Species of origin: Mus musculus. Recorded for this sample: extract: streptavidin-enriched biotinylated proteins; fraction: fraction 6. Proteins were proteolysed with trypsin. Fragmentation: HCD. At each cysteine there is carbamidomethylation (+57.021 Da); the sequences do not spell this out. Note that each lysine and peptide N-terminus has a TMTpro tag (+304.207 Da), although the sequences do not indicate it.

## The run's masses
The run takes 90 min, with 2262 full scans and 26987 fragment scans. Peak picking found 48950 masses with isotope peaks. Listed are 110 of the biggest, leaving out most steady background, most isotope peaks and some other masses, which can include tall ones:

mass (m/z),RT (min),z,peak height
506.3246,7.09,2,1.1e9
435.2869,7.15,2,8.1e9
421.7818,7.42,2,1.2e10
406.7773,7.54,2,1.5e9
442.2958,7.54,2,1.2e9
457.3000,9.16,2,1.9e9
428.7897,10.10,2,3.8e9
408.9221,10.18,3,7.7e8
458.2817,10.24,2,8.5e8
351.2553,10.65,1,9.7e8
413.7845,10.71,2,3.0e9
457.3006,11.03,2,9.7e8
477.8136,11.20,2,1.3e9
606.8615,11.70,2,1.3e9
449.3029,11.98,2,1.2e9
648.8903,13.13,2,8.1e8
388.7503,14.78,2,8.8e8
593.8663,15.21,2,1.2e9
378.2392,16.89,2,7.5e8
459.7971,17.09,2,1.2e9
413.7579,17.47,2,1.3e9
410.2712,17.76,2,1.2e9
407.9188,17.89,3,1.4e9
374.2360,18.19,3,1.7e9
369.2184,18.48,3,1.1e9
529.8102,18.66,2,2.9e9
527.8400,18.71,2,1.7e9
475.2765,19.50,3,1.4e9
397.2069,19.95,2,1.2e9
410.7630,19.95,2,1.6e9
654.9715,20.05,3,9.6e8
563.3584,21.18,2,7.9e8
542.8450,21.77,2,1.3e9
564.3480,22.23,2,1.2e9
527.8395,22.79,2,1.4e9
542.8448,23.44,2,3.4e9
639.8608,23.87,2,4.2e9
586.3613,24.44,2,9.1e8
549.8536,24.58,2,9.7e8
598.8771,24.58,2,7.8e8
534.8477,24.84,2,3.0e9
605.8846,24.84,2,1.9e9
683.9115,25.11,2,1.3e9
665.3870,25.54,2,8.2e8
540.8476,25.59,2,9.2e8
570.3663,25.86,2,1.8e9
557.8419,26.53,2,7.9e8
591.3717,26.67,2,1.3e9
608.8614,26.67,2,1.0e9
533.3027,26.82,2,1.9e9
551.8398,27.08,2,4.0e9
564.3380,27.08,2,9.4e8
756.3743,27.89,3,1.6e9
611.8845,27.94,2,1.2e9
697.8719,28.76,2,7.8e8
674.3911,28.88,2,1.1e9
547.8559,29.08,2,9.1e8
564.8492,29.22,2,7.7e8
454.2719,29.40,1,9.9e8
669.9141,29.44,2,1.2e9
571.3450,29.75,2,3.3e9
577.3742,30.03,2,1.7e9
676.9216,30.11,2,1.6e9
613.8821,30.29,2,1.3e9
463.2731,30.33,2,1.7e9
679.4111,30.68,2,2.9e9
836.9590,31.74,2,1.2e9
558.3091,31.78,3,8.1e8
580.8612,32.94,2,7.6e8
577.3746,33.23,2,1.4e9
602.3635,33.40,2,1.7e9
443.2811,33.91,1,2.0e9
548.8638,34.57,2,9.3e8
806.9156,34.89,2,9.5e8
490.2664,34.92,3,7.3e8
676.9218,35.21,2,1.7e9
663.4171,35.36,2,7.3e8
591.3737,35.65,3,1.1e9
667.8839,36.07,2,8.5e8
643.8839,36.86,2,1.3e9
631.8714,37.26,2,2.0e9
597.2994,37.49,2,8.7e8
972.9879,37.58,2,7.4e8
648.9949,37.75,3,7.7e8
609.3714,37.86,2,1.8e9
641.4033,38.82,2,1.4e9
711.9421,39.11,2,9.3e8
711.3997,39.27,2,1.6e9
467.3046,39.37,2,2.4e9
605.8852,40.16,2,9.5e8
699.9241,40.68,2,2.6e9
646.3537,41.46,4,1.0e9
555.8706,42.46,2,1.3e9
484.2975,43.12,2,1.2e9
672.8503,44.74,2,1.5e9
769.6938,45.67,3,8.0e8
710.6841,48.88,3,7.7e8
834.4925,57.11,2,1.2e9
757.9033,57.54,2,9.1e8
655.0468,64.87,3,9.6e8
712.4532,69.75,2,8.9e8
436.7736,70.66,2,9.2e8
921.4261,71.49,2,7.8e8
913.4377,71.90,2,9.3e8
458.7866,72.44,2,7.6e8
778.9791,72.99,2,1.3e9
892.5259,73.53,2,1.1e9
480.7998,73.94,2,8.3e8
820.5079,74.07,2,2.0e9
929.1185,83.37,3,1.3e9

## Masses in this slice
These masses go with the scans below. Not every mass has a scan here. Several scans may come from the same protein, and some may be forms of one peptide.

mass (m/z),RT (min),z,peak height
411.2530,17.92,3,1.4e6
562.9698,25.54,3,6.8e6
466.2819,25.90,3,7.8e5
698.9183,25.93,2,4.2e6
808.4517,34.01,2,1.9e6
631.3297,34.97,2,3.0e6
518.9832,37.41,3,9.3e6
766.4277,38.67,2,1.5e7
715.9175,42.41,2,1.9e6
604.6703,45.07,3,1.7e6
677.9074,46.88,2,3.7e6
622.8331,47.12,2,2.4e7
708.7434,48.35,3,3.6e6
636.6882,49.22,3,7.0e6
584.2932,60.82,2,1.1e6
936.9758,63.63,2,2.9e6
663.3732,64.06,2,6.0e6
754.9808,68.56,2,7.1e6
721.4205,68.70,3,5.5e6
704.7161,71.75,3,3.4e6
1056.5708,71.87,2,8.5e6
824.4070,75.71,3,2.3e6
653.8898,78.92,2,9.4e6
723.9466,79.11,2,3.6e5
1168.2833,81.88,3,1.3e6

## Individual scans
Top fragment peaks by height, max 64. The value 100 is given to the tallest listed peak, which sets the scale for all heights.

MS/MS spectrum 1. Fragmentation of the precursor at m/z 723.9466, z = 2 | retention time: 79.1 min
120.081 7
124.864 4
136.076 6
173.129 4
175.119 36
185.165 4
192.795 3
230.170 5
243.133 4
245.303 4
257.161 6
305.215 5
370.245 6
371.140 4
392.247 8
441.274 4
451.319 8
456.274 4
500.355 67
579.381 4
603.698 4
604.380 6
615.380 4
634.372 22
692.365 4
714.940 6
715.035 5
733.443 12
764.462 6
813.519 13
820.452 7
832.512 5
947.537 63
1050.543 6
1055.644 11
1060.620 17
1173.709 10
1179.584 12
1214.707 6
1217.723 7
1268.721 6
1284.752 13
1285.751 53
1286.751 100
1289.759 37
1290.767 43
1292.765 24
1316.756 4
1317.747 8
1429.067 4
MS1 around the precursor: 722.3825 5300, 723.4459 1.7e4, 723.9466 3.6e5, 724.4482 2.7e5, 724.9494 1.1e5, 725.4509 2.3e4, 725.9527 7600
Assigned peaks: 175.119 y1 +R | 500.355 y4 +LLV | 615.380 y5 +D | 813.519 y7 +VV | 1055.644 y9 +LE | 392.247 b1 +S | 634.372 b3 +LE | 733.443 b4 +V | 832.512 b5 +V | 947.537 b6 +D | 1060.620 b7 +L | 1173.709 b8 +L | 257.161 y2-NH3 | 370.245 y3-NH3 | 714.940 precursor-H2O++ | 243.133 internal LE | 441.274 internal LEVV | 305.215 tag ion
Peptide matches:
* SLEVVDLLVR, confident

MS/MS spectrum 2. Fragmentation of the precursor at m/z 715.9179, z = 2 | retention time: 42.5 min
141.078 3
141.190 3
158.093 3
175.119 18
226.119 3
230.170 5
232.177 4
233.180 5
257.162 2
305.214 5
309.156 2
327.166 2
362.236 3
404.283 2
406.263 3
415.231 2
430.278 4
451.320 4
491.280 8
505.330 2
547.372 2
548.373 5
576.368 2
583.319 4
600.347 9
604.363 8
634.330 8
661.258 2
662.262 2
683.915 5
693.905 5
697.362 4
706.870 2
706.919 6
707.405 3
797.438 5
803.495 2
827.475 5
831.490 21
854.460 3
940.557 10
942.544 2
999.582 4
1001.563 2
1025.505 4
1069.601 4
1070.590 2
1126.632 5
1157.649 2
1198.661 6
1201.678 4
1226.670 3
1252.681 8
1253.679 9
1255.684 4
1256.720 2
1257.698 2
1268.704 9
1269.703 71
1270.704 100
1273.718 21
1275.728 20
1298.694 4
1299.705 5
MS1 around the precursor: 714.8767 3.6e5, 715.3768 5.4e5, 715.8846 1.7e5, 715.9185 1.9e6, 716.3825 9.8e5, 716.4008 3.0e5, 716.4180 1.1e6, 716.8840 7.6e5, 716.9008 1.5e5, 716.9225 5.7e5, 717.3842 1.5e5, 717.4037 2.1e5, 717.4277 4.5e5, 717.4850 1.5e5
Assigned peaks: 175.119 y1 +R | 600.347 y6 | 827.475 y8 +LN | 940.557 y9 +L | 1069.601 y10 +E | 362.236 b1 +G | 491.280 b2 +E | 604.363 b3 +L | 831.490 b5 +LN | 999.582 b7 +PA | 1157.649 b9 +GT | 1256.720 b10 +V | 158.093 y1-NH3 | 257.162 y2-NH3 | 415.231 y4-NH3 | 583.319 y6-NH3 | 697.362 y7-NH3 | 576.368 a3 | 803.495 a5 | 706.919 precursor-H2O++ | 707.405 precursor-NH3++ | 226.119 internal PAG | 327.166 internal PAGT | 305.214 tag ion
Peptide matches:
* GELLNPAGTVR, confident

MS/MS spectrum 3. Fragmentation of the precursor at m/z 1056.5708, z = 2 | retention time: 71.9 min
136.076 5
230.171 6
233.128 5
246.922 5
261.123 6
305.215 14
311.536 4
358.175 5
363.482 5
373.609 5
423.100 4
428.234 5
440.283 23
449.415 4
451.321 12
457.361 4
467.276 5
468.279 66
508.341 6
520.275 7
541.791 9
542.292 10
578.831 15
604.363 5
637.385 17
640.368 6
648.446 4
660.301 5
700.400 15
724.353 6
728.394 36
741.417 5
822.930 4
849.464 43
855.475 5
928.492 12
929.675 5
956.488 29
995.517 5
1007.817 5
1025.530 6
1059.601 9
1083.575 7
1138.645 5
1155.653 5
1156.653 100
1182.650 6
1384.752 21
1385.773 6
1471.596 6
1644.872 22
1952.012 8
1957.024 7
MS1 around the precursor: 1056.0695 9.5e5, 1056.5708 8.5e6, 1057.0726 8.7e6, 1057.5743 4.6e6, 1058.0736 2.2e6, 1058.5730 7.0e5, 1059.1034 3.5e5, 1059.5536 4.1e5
Assigned peaks: 451.321 y1 +K | 508.341 y2 +G | 637.385 y3 +E | 849.464 y5 +PD | 1059.601 y7 +PL | 1156.653 y8 +P | 578.831 y8++ | 1384.752 y10 +PM | 1644.872 y12 +PY | 822.930 y12++ | 468.279 b1 +Y | 728.394 b3 +PY | 956.488 b5 +PM | 1138.645 y8-H2O | 440.283 a1 | 700.400 a3 | 928.492 a5 | 233.128 internal PY-CO | 261.123 internal PY | 358.175 internal PYP | 520.275 internal PPLPD | 136.076 immonium Y | 305.215 tag ion
Peptide matches:
* YPYPMPPLPDEGK, confident

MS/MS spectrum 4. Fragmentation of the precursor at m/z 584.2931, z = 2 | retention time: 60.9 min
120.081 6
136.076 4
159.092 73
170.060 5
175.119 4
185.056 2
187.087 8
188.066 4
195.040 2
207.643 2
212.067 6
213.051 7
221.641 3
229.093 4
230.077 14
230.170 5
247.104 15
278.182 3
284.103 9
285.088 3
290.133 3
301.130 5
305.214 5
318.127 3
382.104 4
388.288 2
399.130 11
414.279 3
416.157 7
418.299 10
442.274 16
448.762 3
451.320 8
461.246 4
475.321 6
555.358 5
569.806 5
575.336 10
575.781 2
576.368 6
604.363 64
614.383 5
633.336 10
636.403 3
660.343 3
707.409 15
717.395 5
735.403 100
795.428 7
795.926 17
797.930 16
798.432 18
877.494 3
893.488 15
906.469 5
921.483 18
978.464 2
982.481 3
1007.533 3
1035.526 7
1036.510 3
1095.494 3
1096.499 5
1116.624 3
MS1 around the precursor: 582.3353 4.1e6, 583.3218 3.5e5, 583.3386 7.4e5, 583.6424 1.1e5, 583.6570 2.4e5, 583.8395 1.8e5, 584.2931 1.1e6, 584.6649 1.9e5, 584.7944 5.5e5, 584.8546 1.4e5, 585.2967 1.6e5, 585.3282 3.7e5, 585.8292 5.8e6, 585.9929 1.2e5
Assigned peaks: 247.104 y2 +NN | 418.299 b1 +L | 475.321 b2 +G | 604.363 b3 +E | 735.403 b4 +M | 921.483 b5 +W | 1035.526 b6 +N | 229.093 y2-H2O | 230.077 y2-NH3 | 416.157 y3-NH3 | 717.395 b4-H2O | 576.368 a3 | 707.409 a4 | 893.488 a5 | 1007.533 a6 | 575.781 precursor-NH3++ | 290.133 internal MW-CO | 301.130 internal WN | 318.127 internal MW | 159.092 immonium W | 305.214 tag ion
Peptide matches:
* LGEMWNN, confident

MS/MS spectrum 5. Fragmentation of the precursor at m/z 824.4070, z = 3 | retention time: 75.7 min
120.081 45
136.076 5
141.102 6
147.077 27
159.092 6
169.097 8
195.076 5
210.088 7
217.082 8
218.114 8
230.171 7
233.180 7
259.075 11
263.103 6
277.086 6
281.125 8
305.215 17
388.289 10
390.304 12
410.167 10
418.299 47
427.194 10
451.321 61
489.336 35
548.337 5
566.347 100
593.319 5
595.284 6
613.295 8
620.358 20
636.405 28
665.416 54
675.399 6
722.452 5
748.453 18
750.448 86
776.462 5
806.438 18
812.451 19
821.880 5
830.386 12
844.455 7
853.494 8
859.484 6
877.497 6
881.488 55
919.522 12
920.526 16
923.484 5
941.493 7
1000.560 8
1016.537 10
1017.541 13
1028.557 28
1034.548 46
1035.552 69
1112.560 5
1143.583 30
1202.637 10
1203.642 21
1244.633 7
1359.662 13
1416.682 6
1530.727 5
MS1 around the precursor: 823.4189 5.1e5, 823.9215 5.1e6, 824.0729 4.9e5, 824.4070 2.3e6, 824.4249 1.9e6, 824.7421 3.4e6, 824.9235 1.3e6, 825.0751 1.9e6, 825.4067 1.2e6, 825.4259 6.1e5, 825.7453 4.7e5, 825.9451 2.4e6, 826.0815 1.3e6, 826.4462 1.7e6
Assigned peaks: 451.321 y1 +K | 566.347 y2 +D | 665.416 y3 +V | 812.451 y4 +M[Oxidation] | 941.493 y5 +E | 1112.560 y7 +GN | 418.299 b1 +I | 489.336 b2 +A | 636.405 b3 +F | 750.448 b4 +N | 881.488 b5 +M | 1028.557 b6 +F | 1143.583 b7 +D | 1244.633 b8 +T | 1359.662 b9 +D | 1416.682 b10 +G | 1530.727 b11 +N | 548.337 y2-H2O | 748.453 y4-CH4SO | 877.497 y5-CH4SO | 923.484 y5-H2O | 390.304 a1 | 722.452 a4 | 853.494 a5 | 1000.560 a6 | 217.082 internal DT | 259.075 internal EM[Oxidation]-H2O | 263.103 internal FD | 277.086 internal EM[Oxidation] | 120.081 immonium F | 305.215 tag ion
Peptide matches:
* IAFNMFDTDGNEM[Oxidation]VDK, confident

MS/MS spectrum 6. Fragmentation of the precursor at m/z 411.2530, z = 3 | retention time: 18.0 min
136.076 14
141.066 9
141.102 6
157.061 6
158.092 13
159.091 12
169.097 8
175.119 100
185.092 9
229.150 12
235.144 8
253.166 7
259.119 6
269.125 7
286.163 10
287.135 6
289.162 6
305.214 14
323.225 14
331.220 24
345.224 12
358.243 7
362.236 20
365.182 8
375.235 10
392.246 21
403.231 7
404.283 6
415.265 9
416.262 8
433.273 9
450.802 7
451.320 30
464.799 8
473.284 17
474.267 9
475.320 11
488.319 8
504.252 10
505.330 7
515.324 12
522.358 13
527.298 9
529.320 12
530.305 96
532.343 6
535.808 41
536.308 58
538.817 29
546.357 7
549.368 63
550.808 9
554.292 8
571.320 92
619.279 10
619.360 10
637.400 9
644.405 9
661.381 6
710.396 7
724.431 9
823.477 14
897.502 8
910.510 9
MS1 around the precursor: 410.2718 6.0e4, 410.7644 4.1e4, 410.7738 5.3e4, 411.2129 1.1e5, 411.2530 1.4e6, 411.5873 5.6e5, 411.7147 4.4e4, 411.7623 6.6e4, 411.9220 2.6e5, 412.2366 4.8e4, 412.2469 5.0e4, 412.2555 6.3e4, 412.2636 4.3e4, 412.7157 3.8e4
Assigned peaks: 175.119 y1 +R | 403.231 y3 +VE | 474.267 y4 +A | 571.320 y5 +P | 286.163 y5++ | 392.246 b1 +S | 505.330 b2 +L | 331.220 b3++ +R | 415.265 b5++ +PA | 464.799 b6++ +V | 529.320 b7++ +E | 158.092 y1-NH3 | 287.135 y2-NH3 | 554.292 y5-NH3 | 710.396 y6-NH3 | 823.477 y7-NH3 | 644.405 b3-NH3 | 305.214 tag ion
Peptide matches:
* SLRPAVER, confident

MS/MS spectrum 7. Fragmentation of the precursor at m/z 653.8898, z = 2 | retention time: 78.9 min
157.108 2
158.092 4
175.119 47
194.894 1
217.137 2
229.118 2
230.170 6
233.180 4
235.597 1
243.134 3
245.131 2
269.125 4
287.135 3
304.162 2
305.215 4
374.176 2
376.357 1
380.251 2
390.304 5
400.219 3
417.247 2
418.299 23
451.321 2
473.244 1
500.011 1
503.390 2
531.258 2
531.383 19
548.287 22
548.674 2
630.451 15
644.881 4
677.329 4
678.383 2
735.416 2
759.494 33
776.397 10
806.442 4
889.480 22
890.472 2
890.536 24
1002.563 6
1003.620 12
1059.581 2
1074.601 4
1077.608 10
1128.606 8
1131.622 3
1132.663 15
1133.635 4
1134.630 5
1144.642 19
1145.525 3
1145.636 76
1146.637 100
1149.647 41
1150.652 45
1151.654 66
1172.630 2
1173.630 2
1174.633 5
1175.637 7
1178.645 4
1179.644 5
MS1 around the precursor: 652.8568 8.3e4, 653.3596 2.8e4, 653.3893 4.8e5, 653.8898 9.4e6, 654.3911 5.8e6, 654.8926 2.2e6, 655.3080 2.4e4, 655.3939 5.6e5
Assigned peaks: 175.119 y1 +R | 304.162 y2 +E | 417.247 y3 +L | 548.287 y4 +M | 677.329 y5 +E | 776.397 y6 +V | 889.480 y7 +I | 418.299 b1 +L | 531.383 b2 +I | 630.451 b3 +V | 759.494 b4 +E | 890.536 b5 +M | 1003.620 b6 +L | 1132.663 b7 +E | 157.108 y1-H2O | 158.092 y1-NH3 | 287.135 y2-NH3 | 400.219 y3-NH3 | 531.258 y4-NH3 | 390.304 a1 | 503.390 a2 | 644.881 precursor-H2O++ | 374.176 internal EML | 473.244 internal IVEM | 305.215 tag ion
Peptide matches:
* LIVEMLER, confident

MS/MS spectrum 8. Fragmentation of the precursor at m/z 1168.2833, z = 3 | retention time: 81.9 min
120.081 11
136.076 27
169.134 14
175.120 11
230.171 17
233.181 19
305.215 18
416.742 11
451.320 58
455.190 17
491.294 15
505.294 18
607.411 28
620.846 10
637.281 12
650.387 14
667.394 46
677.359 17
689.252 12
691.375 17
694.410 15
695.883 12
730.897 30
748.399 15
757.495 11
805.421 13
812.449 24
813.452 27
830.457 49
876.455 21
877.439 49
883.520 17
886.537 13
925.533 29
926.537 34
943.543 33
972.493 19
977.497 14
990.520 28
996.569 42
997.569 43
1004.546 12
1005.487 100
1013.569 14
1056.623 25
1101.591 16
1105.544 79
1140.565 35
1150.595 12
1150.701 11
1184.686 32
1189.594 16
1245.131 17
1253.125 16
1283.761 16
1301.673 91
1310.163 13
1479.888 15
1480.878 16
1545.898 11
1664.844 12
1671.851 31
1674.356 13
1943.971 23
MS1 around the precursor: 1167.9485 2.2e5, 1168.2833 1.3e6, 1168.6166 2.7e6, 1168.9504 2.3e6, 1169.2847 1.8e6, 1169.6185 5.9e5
Assigned peaks: 451.320 y1 +K | 667.394 y3 +SE | 830.457 y4 +Y | 943.543 y5 +I | 1056.623 y6 +I | 1184.686 y7 +Q | 1283.761 y8 +V | 1479.888 y10 +PV | 1101.591 y17++ | 505.294 b2 +AE | 691.375 b3 +W | 877.439 b5 +AD | 990.520 b6 +I | 1105.544 b7 +D | 1301.673 b9 +PV | 812.449 y4-H2O | 925.533 y5-H2O | 455.190 internal PQND | 136.076 immonium Y | 305.215 tag ion | 926.537 y5-H2O M+1
Peptide matches:
* AEWADIDPVPQNDGPNPVVQIIYSEK, confident

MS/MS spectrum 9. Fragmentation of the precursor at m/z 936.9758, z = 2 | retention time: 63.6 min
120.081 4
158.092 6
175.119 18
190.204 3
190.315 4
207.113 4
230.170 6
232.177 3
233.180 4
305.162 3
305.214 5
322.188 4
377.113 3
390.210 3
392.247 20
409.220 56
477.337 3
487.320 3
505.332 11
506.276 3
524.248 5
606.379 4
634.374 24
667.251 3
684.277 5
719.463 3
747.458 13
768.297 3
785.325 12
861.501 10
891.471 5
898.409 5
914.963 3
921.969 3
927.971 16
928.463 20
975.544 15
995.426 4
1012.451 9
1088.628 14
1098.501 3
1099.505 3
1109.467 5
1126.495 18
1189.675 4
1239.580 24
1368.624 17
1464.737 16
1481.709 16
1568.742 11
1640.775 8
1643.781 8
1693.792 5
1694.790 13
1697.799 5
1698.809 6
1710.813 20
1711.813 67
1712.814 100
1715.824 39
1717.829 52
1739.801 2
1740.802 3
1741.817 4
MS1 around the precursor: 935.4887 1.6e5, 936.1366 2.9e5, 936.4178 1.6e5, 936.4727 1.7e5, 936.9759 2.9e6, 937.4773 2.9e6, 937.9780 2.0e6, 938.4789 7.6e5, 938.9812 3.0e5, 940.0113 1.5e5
Assigned peaks: 175.119 y1 +R | 322.188 y2 +F | 409.220 y3 +S | 524.248 y4 +D | 684.277 y5 +C | 785.325 y6 +T | 898.409 y7 +I | 1012.451 y8 +N | 1126.495 y9 +N | 1239.580 y10 +I | 1368.624 y11 +E | 1481.709 y12 +I | 392.247 b1 +S | 505.332 b2 +I | 634.374 b3 +E | 747.458 b4 +I | 861.501 b5 +N | 975.544 b6 +N | 1088.628 b7 +I | 1189.675 b8 +T | 1464.737 b10 +CD | 158.092 y1-NH3 | 305.162 y2-NH3 | 667.251 y5-NH3 | 768.297 y6-NH3 | 995.426 y8-NH3 | 1109.467 y9-NH3 | 487.320 b2-H2O | 477.337 a2 | 606.379 a3 | 719.463 a4 | 927.971 precursor-H2O++ | 928.463 precursor-NH3++ | 377.113 internal TCD | 120.081 immonium F | 305.214 tag ion
Peptide matches:
* SIEINNITCDSFR, confident

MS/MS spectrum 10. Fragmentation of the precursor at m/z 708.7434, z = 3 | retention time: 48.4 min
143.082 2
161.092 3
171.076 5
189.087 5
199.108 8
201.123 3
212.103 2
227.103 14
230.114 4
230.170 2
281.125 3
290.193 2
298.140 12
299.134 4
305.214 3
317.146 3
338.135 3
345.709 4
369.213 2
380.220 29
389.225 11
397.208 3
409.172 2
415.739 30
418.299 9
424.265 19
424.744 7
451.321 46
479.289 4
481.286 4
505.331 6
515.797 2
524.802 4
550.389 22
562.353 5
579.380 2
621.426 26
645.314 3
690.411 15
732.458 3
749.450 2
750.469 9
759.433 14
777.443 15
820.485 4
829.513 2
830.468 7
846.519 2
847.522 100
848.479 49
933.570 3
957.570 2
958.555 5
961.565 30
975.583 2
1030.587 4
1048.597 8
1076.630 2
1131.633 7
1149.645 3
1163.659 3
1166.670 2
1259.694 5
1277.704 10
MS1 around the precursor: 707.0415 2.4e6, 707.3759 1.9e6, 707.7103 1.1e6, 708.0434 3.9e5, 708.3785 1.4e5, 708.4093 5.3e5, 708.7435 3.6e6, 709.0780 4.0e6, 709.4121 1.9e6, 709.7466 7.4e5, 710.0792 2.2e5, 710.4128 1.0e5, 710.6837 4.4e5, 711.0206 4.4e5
Assigned peaks: 451.321 y1 +K | 550.389 y2 +V | 621.426 y3 +A | 750.469 y4 +E | 847.522 y5 +P | 424.265 y5++ | 975.583 y6 +Q | 1076.630 y7 +T | 1163.659 y8 +S | 418.299 b1 +L | 505.331 b2 +S | 562.353 b3 +G | 690.411 b4 +Q | 777.443 b5 +S | 848.479 b6 +A | 961.565 b7 +I | 1048.597 b8 +S | 1149.645 b9 +T | 1277.704 b10 +Q | 732.458 y4-H2O | 829.513 y5-H2O | 957.570 y6-H2O | 958.555 y6-NH3 | 479.289 y6-H2O++ | 759.433 b5-H2O | 830.468 b6-H2O | 1030.587 b8-H2O | 1131.633 b9-H2O | 1259.694 b10-H2O | 749.450 a5 | 820.485 a6 | 933.570 a7 | 161.092 internal ST-CO | 171.076 internal ST-H2O | 189.087 internal ST | 199.108 internal PE-CO | 201.123 internal IS | 212.103 internal TQ-H2O | 227.103 internal PE | 230.114 internal TQ | 298.140 internal PEA | 299.134 internal STQ-H2O | 317.146 internal STQ | 397.208 internal PEAV | 305.214 tag ion
Peptide matches:
* LSGQSAISTQPEAVK, confident

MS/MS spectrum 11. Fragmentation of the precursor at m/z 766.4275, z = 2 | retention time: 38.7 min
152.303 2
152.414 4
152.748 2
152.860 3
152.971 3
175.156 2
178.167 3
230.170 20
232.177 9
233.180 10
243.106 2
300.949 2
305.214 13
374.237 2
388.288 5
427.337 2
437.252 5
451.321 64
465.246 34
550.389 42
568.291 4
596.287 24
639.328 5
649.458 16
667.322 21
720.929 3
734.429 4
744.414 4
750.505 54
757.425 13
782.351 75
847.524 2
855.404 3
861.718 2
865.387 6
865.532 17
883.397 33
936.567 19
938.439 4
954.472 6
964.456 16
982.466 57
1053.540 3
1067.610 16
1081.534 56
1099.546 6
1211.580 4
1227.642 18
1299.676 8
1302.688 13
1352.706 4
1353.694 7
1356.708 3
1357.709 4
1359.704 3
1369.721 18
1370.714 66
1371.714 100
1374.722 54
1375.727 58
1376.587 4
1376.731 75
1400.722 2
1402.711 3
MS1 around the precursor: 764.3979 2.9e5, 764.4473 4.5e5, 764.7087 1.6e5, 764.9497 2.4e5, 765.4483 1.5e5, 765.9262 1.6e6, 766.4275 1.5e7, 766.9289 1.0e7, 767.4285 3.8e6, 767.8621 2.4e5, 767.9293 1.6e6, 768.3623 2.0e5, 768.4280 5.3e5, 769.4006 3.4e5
Assigned peaks: 451.321 y1 +K | 550.389 y2 +V | 649.458 y3 +V | 750.505 y4 +T | 865.532 y5 +D | 936.567 y6 +A | 1067.610 y7 +M | 465.246 b1 +C | 596.287 b2 +M | 667.322 b3 +A | 782.351 b4 +D | 883.397 b5 +T | 982.466 b6 +V | 1081.534 b7 +V | 847.524 y5-H2O | 865.387 b5-H2O | 964.456 b6-H2O | 437.252 a1 | 568.291 a2 | 639.328 a3 | 855.404 a5 | 954.472 a6 | 1053.540 a7 | 757.425 precursor-H2O++ | 305.214 tag ion
Peptide matches:
* CMADTVVK, confident

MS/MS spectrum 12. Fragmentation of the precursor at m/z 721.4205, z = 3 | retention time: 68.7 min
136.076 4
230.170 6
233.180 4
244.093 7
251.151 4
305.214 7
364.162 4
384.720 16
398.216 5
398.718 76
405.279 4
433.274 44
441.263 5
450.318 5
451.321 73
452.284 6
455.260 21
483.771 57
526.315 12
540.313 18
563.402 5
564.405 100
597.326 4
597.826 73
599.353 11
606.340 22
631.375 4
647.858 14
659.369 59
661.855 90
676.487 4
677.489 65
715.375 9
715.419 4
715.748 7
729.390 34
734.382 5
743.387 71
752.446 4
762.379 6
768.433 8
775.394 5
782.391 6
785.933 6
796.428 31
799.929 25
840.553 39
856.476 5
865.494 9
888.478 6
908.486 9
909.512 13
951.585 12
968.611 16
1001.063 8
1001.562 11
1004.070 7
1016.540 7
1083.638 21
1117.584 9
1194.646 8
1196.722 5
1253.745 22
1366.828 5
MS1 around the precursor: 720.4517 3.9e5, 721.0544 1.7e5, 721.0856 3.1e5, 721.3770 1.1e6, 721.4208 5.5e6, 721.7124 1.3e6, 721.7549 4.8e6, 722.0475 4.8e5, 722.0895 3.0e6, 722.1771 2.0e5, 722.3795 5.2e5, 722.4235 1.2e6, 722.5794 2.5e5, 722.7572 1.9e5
Assigned peaks: 451.321 y1 +K | 564.405 y2 +I | 677.489 y3 +I | 840.553 y4 +Y | 968.611 y5 +Q | 1083.638 y6 +D | 1196.722 y7 +L | 1253.745 y8 +G | 1366.828 y9 +L | 752.446 y10++ +H | 865.494 y12++ +PE | 433.274 b1 +Q | 659.369 b3 +PE | 796.428 b4 +H | 398.718 b4++ | 909.512 b5 +L | 455.260 b5++ | 483.771 b6++ +G | 540.313 b7++ +L | 1194.646 b8 +D | 597.826 b8++ | 661.855 b9++ +Q | 743.387 b10++ +Y | 799.929 b11++ +I | 856.476 b12++ +I | 951.585 y5-NH3 | 734.382 b10-H2O++ | 405.279 a1 | 631.375 a3 | 768.433 a4 | 715.419 precursor-H2O+++ | 715.748 precursor-NH3+++ | 244.093 internal DQ | 251.151 internal HL | 364.162 internal PEH | 136.076 immonium Y | 305.214 tag ion
Peptide matches:
* QPEHLGLDQYIIK, confident
Likely co-fragmented peptide: FFPPDHTQLQEELTR [z=3] - 599.353 b2 | 775.394 y6 | 888.478 y7 | 908.486 b5 | 1016.540 y8 | 1117.584 y9

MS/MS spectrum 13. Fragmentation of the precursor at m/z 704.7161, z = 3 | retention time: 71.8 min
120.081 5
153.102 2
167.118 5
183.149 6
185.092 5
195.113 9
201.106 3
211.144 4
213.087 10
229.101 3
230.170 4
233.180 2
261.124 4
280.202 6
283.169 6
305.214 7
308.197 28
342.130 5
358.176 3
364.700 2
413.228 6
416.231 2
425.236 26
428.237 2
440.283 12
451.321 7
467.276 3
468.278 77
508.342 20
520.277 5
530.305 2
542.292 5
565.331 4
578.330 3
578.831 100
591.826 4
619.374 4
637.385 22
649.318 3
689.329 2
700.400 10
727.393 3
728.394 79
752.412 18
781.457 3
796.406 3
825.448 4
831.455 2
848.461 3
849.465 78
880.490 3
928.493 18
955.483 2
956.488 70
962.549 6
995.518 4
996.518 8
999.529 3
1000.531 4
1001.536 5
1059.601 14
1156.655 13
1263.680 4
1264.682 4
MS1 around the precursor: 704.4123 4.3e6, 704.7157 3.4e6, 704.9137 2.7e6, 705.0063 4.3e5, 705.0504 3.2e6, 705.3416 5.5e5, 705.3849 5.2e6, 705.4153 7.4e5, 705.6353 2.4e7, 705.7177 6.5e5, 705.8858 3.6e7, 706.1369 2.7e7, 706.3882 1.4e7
The same neutral mass as scan 3, at another charge and at about the same time. Recurring here: that scan's b5, y1, y2, y3, y5, y7, y8 and y8++.
Assigned peaks: 451.321 y1 +K | 508.342 y2 +G | 637.385 y3 +E | 752.412 y4 +D | 849.465 y5 +P | 425.236 y5++ | 962.549 y6 +L | 1059.601 y7 +P | 530.305 y7++ | 1156.655 y8 +P | 578.831 y8++ | 468.278 b1 +Y | 565.331 b2 +P | 728.394 b3 +Y | 825.448 b4 +P | 956.488 b5 +M | 1263.680 b8 +PPL | 619.374 y3-H2O | 831.455 y5-H2O | 416.231 y5-H2O++ | 440.283 a1 | 700.400 a3 | 928.493 a5 | 167.118 internal PP-CO | 183.149 internal PL-CO | 185.092 internal PD-CO | 195.113 internal PP | 201.106 internal PM-CO | 211.144 internal PL | 213.087 internal PD | 229.101 internal PM | 261.124 internal PY | 308.197 internal PPL | 342.130 internal PDE | 358.176 internal PYP | 520.277 internal PPLPD | 649.318 internal PPLPDE | 305.214 tag ion | 1264.682 b8 M+1
Peptide matches:
* YPYPMPPLPDEGK, confident

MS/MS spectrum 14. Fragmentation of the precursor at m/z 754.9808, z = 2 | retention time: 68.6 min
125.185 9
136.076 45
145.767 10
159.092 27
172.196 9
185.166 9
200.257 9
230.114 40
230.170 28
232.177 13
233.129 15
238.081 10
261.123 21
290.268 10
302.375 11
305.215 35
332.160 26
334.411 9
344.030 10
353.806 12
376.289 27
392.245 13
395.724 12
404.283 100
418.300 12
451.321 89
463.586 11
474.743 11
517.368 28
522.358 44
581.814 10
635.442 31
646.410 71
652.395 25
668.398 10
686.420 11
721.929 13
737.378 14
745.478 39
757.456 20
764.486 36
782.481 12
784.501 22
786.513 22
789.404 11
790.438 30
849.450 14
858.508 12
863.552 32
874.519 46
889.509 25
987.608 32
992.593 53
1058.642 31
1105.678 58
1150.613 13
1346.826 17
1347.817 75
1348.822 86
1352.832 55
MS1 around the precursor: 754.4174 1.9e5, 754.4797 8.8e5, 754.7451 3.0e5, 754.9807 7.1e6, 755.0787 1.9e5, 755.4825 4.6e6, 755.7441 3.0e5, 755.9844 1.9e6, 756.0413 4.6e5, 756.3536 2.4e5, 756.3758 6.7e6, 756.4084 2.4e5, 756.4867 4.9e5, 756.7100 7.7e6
Assigned peaks: 451.321 y1 +K | 522.358 y2 +A | 635.442 y3 +L | 764.486 y4 +E | 863.552 y5 +V | 992.593 y6 +E | 1105.678 y7 +I | 404.283 b1 +V | 517.368 b2 +I | 646.410 b3 +E | 745.478 b4 +V | 874.519 b5 +E | 987.608 b6 +L | 1058.642 b7 +A | 376.289 a1 | 305.215 tag ion
Peptide matches:
* VIEVELAK, confident

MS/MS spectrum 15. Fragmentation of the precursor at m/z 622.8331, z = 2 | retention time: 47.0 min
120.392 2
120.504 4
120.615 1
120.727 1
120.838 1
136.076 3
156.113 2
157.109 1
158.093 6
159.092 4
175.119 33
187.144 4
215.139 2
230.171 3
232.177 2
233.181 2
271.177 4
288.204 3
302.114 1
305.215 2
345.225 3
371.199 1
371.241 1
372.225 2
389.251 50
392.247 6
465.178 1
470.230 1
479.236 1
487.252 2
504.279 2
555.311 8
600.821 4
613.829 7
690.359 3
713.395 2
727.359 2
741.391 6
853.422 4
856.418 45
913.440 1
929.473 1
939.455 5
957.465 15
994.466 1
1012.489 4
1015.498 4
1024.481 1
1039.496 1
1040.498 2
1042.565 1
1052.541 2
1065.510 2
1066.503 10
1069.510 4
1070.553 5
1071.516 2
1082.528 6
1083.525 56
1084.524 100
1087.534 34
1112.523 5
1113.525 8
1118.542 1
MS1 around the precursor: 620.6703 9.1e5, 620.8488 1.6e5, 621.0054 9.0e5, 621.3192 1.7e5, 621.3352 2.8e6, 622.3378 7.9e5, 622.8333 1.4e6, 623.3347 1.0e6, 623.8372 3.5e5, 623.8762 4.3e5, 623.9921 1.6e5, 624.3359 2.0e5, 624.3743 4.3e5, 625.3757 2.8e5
Assigned peaks: 175.119 y1 +R | 288.204 y2 +L | 389.251 y3 +T | 504.279 y4 +D | 690.359 y5 +W | 853.422 y6 +Y | 392.247 b1 +S | 555.311 b2 +Y | 741.391 b3 +W | 856.418 b4 +D | 957.465 b5 +T | 1070.553 b6 +L | 157.109 y1-H2O | 158.093 y1-NH3 | 271.177 y2-NH3 | 371.241 y3-H2O | 372.225 y3-NH3 | 487.252 y4-NH3 | 939.455 b5-H2O | 1052.541 b6-H2O | 713.395 a3 | 929.473 a5 | 613.829 precursor-H2O++ | 187.144 internal TL-CO | 215.139 internal TL | 302.114 internal WD | 465.178 internal YWD | 136.076 immonium Y | 159.092 immonium W | 305.215 tag ion
Peptide matches:
* SYWDTLR, confident

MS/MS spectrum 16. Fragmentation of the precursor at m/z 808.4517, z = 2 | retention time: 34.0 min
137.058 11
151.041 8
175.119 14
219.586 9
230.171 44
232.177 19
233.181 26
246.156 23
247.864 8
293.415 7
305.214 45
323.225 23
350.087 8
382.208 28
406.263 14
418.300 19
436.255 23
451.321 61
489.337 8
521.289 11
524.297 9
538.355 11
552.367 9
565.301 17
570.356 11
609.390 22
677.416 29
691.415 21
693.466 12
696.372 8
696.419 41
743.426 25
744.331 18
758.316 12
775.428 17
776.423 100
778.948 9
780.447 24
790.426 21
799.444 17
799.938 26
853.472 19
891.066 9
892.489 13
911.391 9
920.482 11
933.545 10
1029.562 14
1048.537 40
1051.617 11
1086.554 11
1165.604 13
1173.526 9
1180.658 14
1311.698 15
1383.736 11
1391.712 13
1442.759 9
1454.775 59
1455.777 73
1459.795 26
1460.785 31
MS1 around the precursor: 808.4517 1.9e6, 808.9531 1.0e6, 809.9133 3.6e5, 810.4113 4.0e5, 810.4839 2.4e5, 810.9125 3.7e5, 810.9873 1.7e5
Assigned peaks: 451.321 y1 +K | 538.355 y2 +S | 609.390 y3 +A | 696.419 y4 +S | 1051.617 y7 +NQL | 1180.658 y8 +E | 436.255 b1 +M | 565.301 b2 +E | 920.482 b5 +NQL | 1165.604 b8 +SAS | 892.489 a5 | 799.444 precursor-H2O++ | 799.938 precursor-NH3++ | 305.214 tag ion
Peptide matches:
* MENQLSASK, confident

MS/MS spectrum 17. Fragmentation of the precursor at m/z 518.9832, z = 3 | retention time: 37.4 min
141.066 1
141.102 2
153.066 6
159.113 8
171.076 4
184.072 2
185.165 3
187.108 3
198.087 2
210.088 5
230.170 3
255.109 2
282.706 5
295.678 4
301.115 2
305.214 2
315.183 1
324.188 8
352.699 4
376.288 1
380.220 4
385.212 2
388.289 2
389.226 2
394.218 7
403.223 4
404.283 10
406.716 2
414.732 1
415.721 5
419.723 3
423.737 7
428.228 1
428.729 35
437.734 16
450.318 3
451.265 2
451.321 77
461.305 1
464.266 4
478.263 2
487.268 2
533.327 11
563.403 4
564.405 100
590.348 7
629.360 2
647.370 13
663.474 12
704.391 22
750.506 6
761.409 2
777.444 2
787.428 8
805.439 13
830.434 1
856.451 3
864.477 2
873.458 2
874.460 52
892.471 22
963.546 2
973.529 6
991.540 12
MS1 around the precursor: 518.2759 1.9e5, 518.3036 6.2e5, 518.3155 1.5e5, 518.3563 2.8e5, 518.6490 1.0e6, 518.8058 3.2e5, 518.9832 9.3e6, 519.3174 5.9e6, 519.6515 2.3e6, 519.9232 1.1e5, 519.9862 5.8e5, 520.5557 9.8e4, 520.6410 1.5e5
Assigned peaks: 451.321 y1 +K | 564.405 y2 +I | 282.706 y2++ | 663.474 y3 +V | 750.506 y4 +S | 404.283 b1 +V | 533.327 b2 +E | 590.348 b3 +G | 647.370 b4 +G | 704.391 b5 +G | 805.439 b6 +T | 892.471 b7 +S | 991.540 b8 +V | 629.360 b4-H2O | 787.428 b6-H2O | 874.460 b7-H2O | 973.529 b8-H2O | 376.288 a1 | 777.444 a6 | 864.477 a7 | 963.546 a8 | 159.113 internal SV-CO | 187.108 internal SV | 301.115 internal EGGG | 305.214 tag ion
Peptide matches:
* VEGGGTSVIK, confident

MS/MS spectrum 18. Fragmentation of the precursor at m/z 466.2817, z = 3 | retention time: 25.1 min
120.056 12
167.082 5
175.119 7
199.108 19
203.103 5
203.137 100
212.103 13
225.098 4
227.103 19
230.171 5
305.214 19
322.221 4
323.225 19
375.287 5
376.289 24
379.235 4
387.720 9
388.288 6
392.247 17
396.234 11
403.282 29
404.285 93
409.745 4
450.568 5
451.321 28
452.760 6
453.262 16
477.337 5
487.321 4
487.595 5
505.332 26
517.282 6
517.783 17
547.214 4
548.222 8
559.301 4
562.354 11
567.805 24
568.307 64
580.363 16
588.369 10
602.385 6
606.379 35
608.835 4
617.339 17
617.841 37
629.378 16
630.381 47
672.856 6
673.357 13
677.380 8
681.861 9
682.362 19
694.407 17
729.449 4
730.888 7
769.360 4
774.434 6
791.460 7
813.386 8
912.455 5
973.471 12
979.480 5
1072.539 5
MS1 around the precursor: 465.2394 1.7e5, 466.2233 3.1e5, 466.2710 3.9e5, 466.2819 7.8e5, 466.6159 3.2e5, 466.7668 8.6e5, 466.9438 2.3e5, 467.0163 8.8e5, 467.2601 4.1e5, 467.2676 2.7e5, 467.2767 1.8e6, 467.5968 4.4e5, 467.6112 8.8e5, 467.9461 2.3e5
Assigned peaks: 451.321 y1 +K | 580.363 y2 +E | 694.407 y3 +N | 791.460 y4 +P | 396.234 y4++ | 392.247 b1 +S | 505.332 b2 +I | 606.379 b3 +T | 562.354 y2-H2O | 677.380 y3-NH3 | 774.434 y4-NH3 | 387.720 y4-NH3++ | 487.321 b2-H2O | 588.369 b3-H2O | 477.337 a2 | 305.214 tag ion
Peptide matches:
* SITPNEK, confident

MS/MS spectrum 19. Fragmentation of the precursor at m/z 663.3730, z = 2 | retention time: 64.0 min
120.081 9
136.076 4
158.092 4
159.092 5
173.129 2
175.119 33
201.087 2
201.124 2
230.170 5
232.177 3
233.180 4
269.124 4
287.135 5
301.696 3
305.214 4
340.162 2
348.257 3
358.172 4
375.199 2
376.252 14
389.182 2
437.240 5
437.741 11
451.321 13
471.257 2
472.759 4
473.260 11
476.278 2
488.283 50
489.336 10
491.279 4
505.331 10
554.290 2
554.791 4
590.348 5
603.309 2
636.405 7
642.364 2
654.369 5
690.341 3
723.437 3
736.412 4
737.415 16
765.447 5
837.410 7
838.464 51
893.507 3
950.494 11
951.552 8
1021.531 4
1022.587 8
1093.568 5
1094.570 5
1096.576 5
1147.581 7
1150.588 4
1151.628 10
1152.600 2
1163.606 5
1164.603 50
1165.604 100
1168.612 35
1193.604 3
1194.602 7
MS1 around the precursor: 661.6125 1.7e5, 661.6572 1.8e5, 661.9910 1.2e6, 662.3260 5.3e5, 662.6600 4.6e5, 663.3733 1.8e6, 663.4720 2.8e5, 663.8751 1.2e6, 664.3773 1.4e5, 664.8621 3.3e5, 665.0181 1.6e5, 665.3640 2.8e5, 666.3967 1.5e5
Assigned peaks: 175.119 y1 +R | 375.199 y3 +AE | 488.283 y4 +L | 603.309 y5 +D | 690.341 y6 +S | 837.410 y7 +F | 950.494 y8 +L | 376.252 b1 +A | 489.336 b2 +L | 636.405 b3 +F | 723.437 b4 +S | 838.464 b5 +D | 951.552 b6 +L | 1022.587 b7 +A | 1151.628 b8 +E | 158.092 y1-NH3 | 287.135 y2-NH3 | 358.172 y3-NH3 | 471.257 y4-NH3 | 348.257 a1 | 654.369 precursor-H2O++ | 201.087 internal AE | 120.081 immonium F | 305.214 tag ion
Peptide matches:
* ALFSDLAER, confident

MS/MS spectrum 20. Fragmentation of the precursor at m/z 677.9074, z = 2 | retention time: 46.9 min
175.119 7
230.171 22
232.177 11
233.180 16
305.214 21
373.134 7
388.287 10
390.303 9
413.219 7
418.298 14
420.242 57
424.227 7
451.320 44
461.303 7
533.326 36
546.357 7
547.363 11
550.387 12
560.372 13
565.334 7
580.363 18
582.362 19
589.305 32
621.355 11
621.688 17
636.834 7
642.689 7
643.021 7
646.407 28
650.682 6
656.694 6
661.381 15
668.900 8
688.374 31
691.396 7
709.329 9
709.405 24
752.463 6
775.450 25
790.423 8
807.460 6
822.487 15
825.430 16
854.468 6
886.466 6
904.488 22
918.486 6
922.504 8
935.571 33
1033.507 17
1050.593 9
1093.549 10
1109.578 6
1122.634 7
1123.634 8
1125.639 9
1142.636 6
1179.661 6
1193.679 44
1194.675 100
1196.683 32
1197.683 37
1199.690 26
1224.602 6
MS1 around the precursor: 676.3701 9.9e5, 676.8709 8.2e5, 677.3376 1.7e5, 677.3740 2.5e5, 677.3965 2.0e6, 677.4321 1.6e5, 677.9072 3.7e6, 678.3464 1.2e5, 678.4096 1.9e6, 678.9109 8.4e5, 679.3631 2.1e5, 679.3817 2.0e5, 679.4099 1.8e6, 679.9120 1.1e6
Assigned peaks: no ion series assigned
Peptide matches: unknown

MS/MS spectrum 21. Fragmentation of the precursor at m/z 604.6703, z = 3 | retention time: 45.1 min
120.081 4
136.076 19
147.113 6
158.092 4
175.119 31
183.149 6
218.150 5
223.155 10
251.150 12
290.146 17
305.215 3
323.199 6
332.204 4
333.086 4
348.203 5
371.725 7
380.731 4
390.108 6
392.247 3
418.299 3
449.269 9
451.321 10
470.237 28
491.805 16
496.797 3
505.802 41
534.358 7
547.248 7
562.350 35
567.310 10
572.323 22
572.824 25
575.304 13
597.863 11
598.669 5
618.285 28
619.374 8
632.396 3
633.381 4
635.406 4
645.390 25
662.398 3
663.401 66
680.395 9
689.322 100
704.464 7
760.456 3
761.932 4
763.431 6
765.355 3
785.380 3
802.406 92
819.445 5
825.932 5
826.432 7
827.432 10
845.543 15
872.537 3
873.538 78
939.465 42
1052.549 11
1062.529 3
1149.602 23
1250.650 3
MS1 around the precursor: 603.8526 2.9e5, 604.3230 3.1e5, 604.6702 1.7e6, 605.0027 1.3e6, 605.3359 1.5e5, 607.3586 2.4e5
Assigned peaks: 175.119 y1 +R | 290.146 y2 +D | 547.248 y4 +QE | 618.285 y5 +A | 689.322 y6 +A | 802.406 y7 +L | 939.465 y8 +H | 470.237 y8++ | 1052.549 y9 +L | 1149.602 y10 +P | 575.304 y10++ | 1250.650 y11 +T | 392.247 b1 +S | 449.269 b2 +G | 562.350 b3 +L | 663.401 b4 +T | 760.456 b5 +P | 873.538 b6 +L | 505.802 b7++ +H | 597.863 b9++ +LA | 633.381 b10++ +A | 761.932 b12++ +QE | 819.445 b13++ +D | 158.092 y1-NH3 | 785.380 y7-NH3 | 645.390 b4-H2O | 496.797 b7-H2O++ | 534.358 a3 | 635.406 a4 | 845.543 a6 | 598.669 precursor-H2O+++ | 223.155 internal LH-CO | 251.150 internal LH | 348.203 internal PLH | 305.215 tag ion
Peptide matches:
* SGLTPLHLAAQEDR, confident

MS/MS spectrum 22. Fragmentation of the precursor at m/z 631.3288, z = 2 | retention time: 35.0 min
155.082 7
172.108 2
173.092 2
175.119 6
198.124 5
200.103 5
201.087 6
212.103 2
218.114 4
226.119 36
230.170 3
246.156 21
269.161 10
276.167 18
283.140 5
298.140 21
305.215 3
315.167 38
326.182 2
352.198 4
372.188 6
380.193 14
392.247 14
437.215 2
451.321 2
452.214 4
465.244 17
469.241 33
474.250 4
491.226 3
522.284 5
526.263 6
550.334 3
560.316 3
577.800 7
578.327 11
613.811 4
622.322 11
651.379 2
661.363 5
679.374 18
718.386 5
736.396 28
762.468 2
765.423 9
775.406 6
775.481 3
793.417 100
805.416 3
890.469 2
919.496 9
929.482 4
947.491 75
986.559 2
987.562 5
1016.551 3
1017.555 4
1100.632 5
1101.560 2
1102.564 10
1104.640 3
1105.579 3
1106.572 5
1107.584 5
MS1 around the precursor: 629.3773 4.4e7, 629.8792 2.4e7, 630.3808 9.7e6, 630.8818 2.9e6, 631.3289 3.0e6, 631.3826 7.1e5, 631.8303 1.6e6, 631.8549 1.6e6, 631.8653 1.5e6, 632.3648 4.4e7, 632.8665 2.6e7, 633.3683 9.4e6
Assigned peaks: 218.114 y2 +QA | 315.167 y3 +P | 372.188 y4 +G | 469.241 y5 +P | 526.263 y6 +G | 392.247 b1 +S | 578.327 b2 +W | 679.374 b3 +T | 736.396 b4 +G | 793.417 b5 +G | 890.469 b6 +P | 947.491 b7 +G | 200.103 y2-H2O | 201.087 y2-NH3 | 298.140 y3-NH3 | 452.214 y5-NH3 | 560.316 b2-H2O | 661.363 b3-H2O | 718.386 b4-H2O | 775.406 b5-H2O | 929.482 b7-H2O | 550.334 a2 | 651.379 a3 | 765.423 a5 | 919.496 a7 | 622.322 precursor-H2O++ | 155.082 internal GP | 198.124 internal PQ-CO | 212.103 internal GGP | 226.119 internal PQ | 283.140 internal GPQ | 380.193 internal PGPQ | 305.215 tag ion
Peptide matches:
* SWTGGPGPQA, confident

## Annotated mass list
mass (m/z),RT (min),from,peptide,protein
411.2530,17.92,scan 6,SLRPAVER,Macf1
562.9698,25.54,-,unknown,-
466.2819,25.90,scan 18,SITPNEK,Micu1
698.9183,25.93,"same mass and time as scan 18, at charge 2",SITPNEK,Micu1
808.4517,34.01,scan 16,MENQLSASK,Macf1
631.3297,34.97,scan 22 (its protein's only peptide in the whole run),SWTGGPGPQA,Smim26 (rests on one peptide)
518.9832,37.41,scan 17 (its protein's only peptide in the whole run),VEGGGTSVIK,Sdc1 (rests on one peptide)
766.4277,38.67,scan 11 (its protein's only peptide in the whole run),CMADTVVK,Micos10 (rests on one peptide)
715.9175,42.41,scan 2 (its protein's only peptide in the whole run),GELLNPAGTVR,Pik3cd (rests on one peptide)
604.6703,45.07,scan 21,SGLTPLHLAAQEDR,Ank3
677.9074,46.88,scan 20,unknown,-
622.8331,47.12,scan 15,SYWDTLR,Micu3
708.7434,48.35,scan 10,LSGQSAISTQPEAVK,Macf1
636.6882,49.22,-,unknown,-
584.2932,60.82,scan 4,LGEMWNN,Hmgb1 (or a close relative)
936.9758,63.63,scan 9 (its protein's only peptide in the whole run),SIEINNITCDSFR,Phyhip (rests on one peptide)
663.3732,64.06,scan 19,ALFSDLAER,Micu3
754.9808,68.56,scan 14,VIEVELAK,Macf1
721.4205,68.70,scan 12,QPEHLGLDQYIIK,Micu1
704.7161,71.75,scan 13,YPYPMPPLPDEGK,Adam22
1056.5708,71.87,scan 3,YPYPMPPLPDEGK,Adam22
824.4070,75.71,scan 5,IAFNMFDTDGNEM[Oxidation]VDK,Micu3
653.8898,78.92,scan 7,LIVEMLER,Macf1
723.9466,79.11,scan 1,SLEVVDLLVR,Macf1
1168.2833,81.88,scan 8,AEWADIDPVPQNDGPNPVVQIIYSEK,Fnta

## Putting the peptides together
- Scans 1, 6, 7, 10, 14 and 16: 6 peptides of Microtubule-actin cross-linking factor 1, isoforms 1/2/3/4 (Macf1, Q9QXZ0). These scans cover residues 408-415, 418-425, 3205-3214, 4670-4684, 6214-6221 and 6307-6315 of its 7354 residues.
- Scans 5, 15 and 19: 3 peptides of Calcium uptake protein 3, mitochondrial (Micu3, Q9CTY5). These scans cover residues 232-247, 302-308 and 314-322 of its 523 residues.
- Scans 12 and 18: 2 peptides of Calcium uptake protein 1, mitochondrial (Micu1, Q8VCX5). These scans cover residues 157-176 of its 477 residues.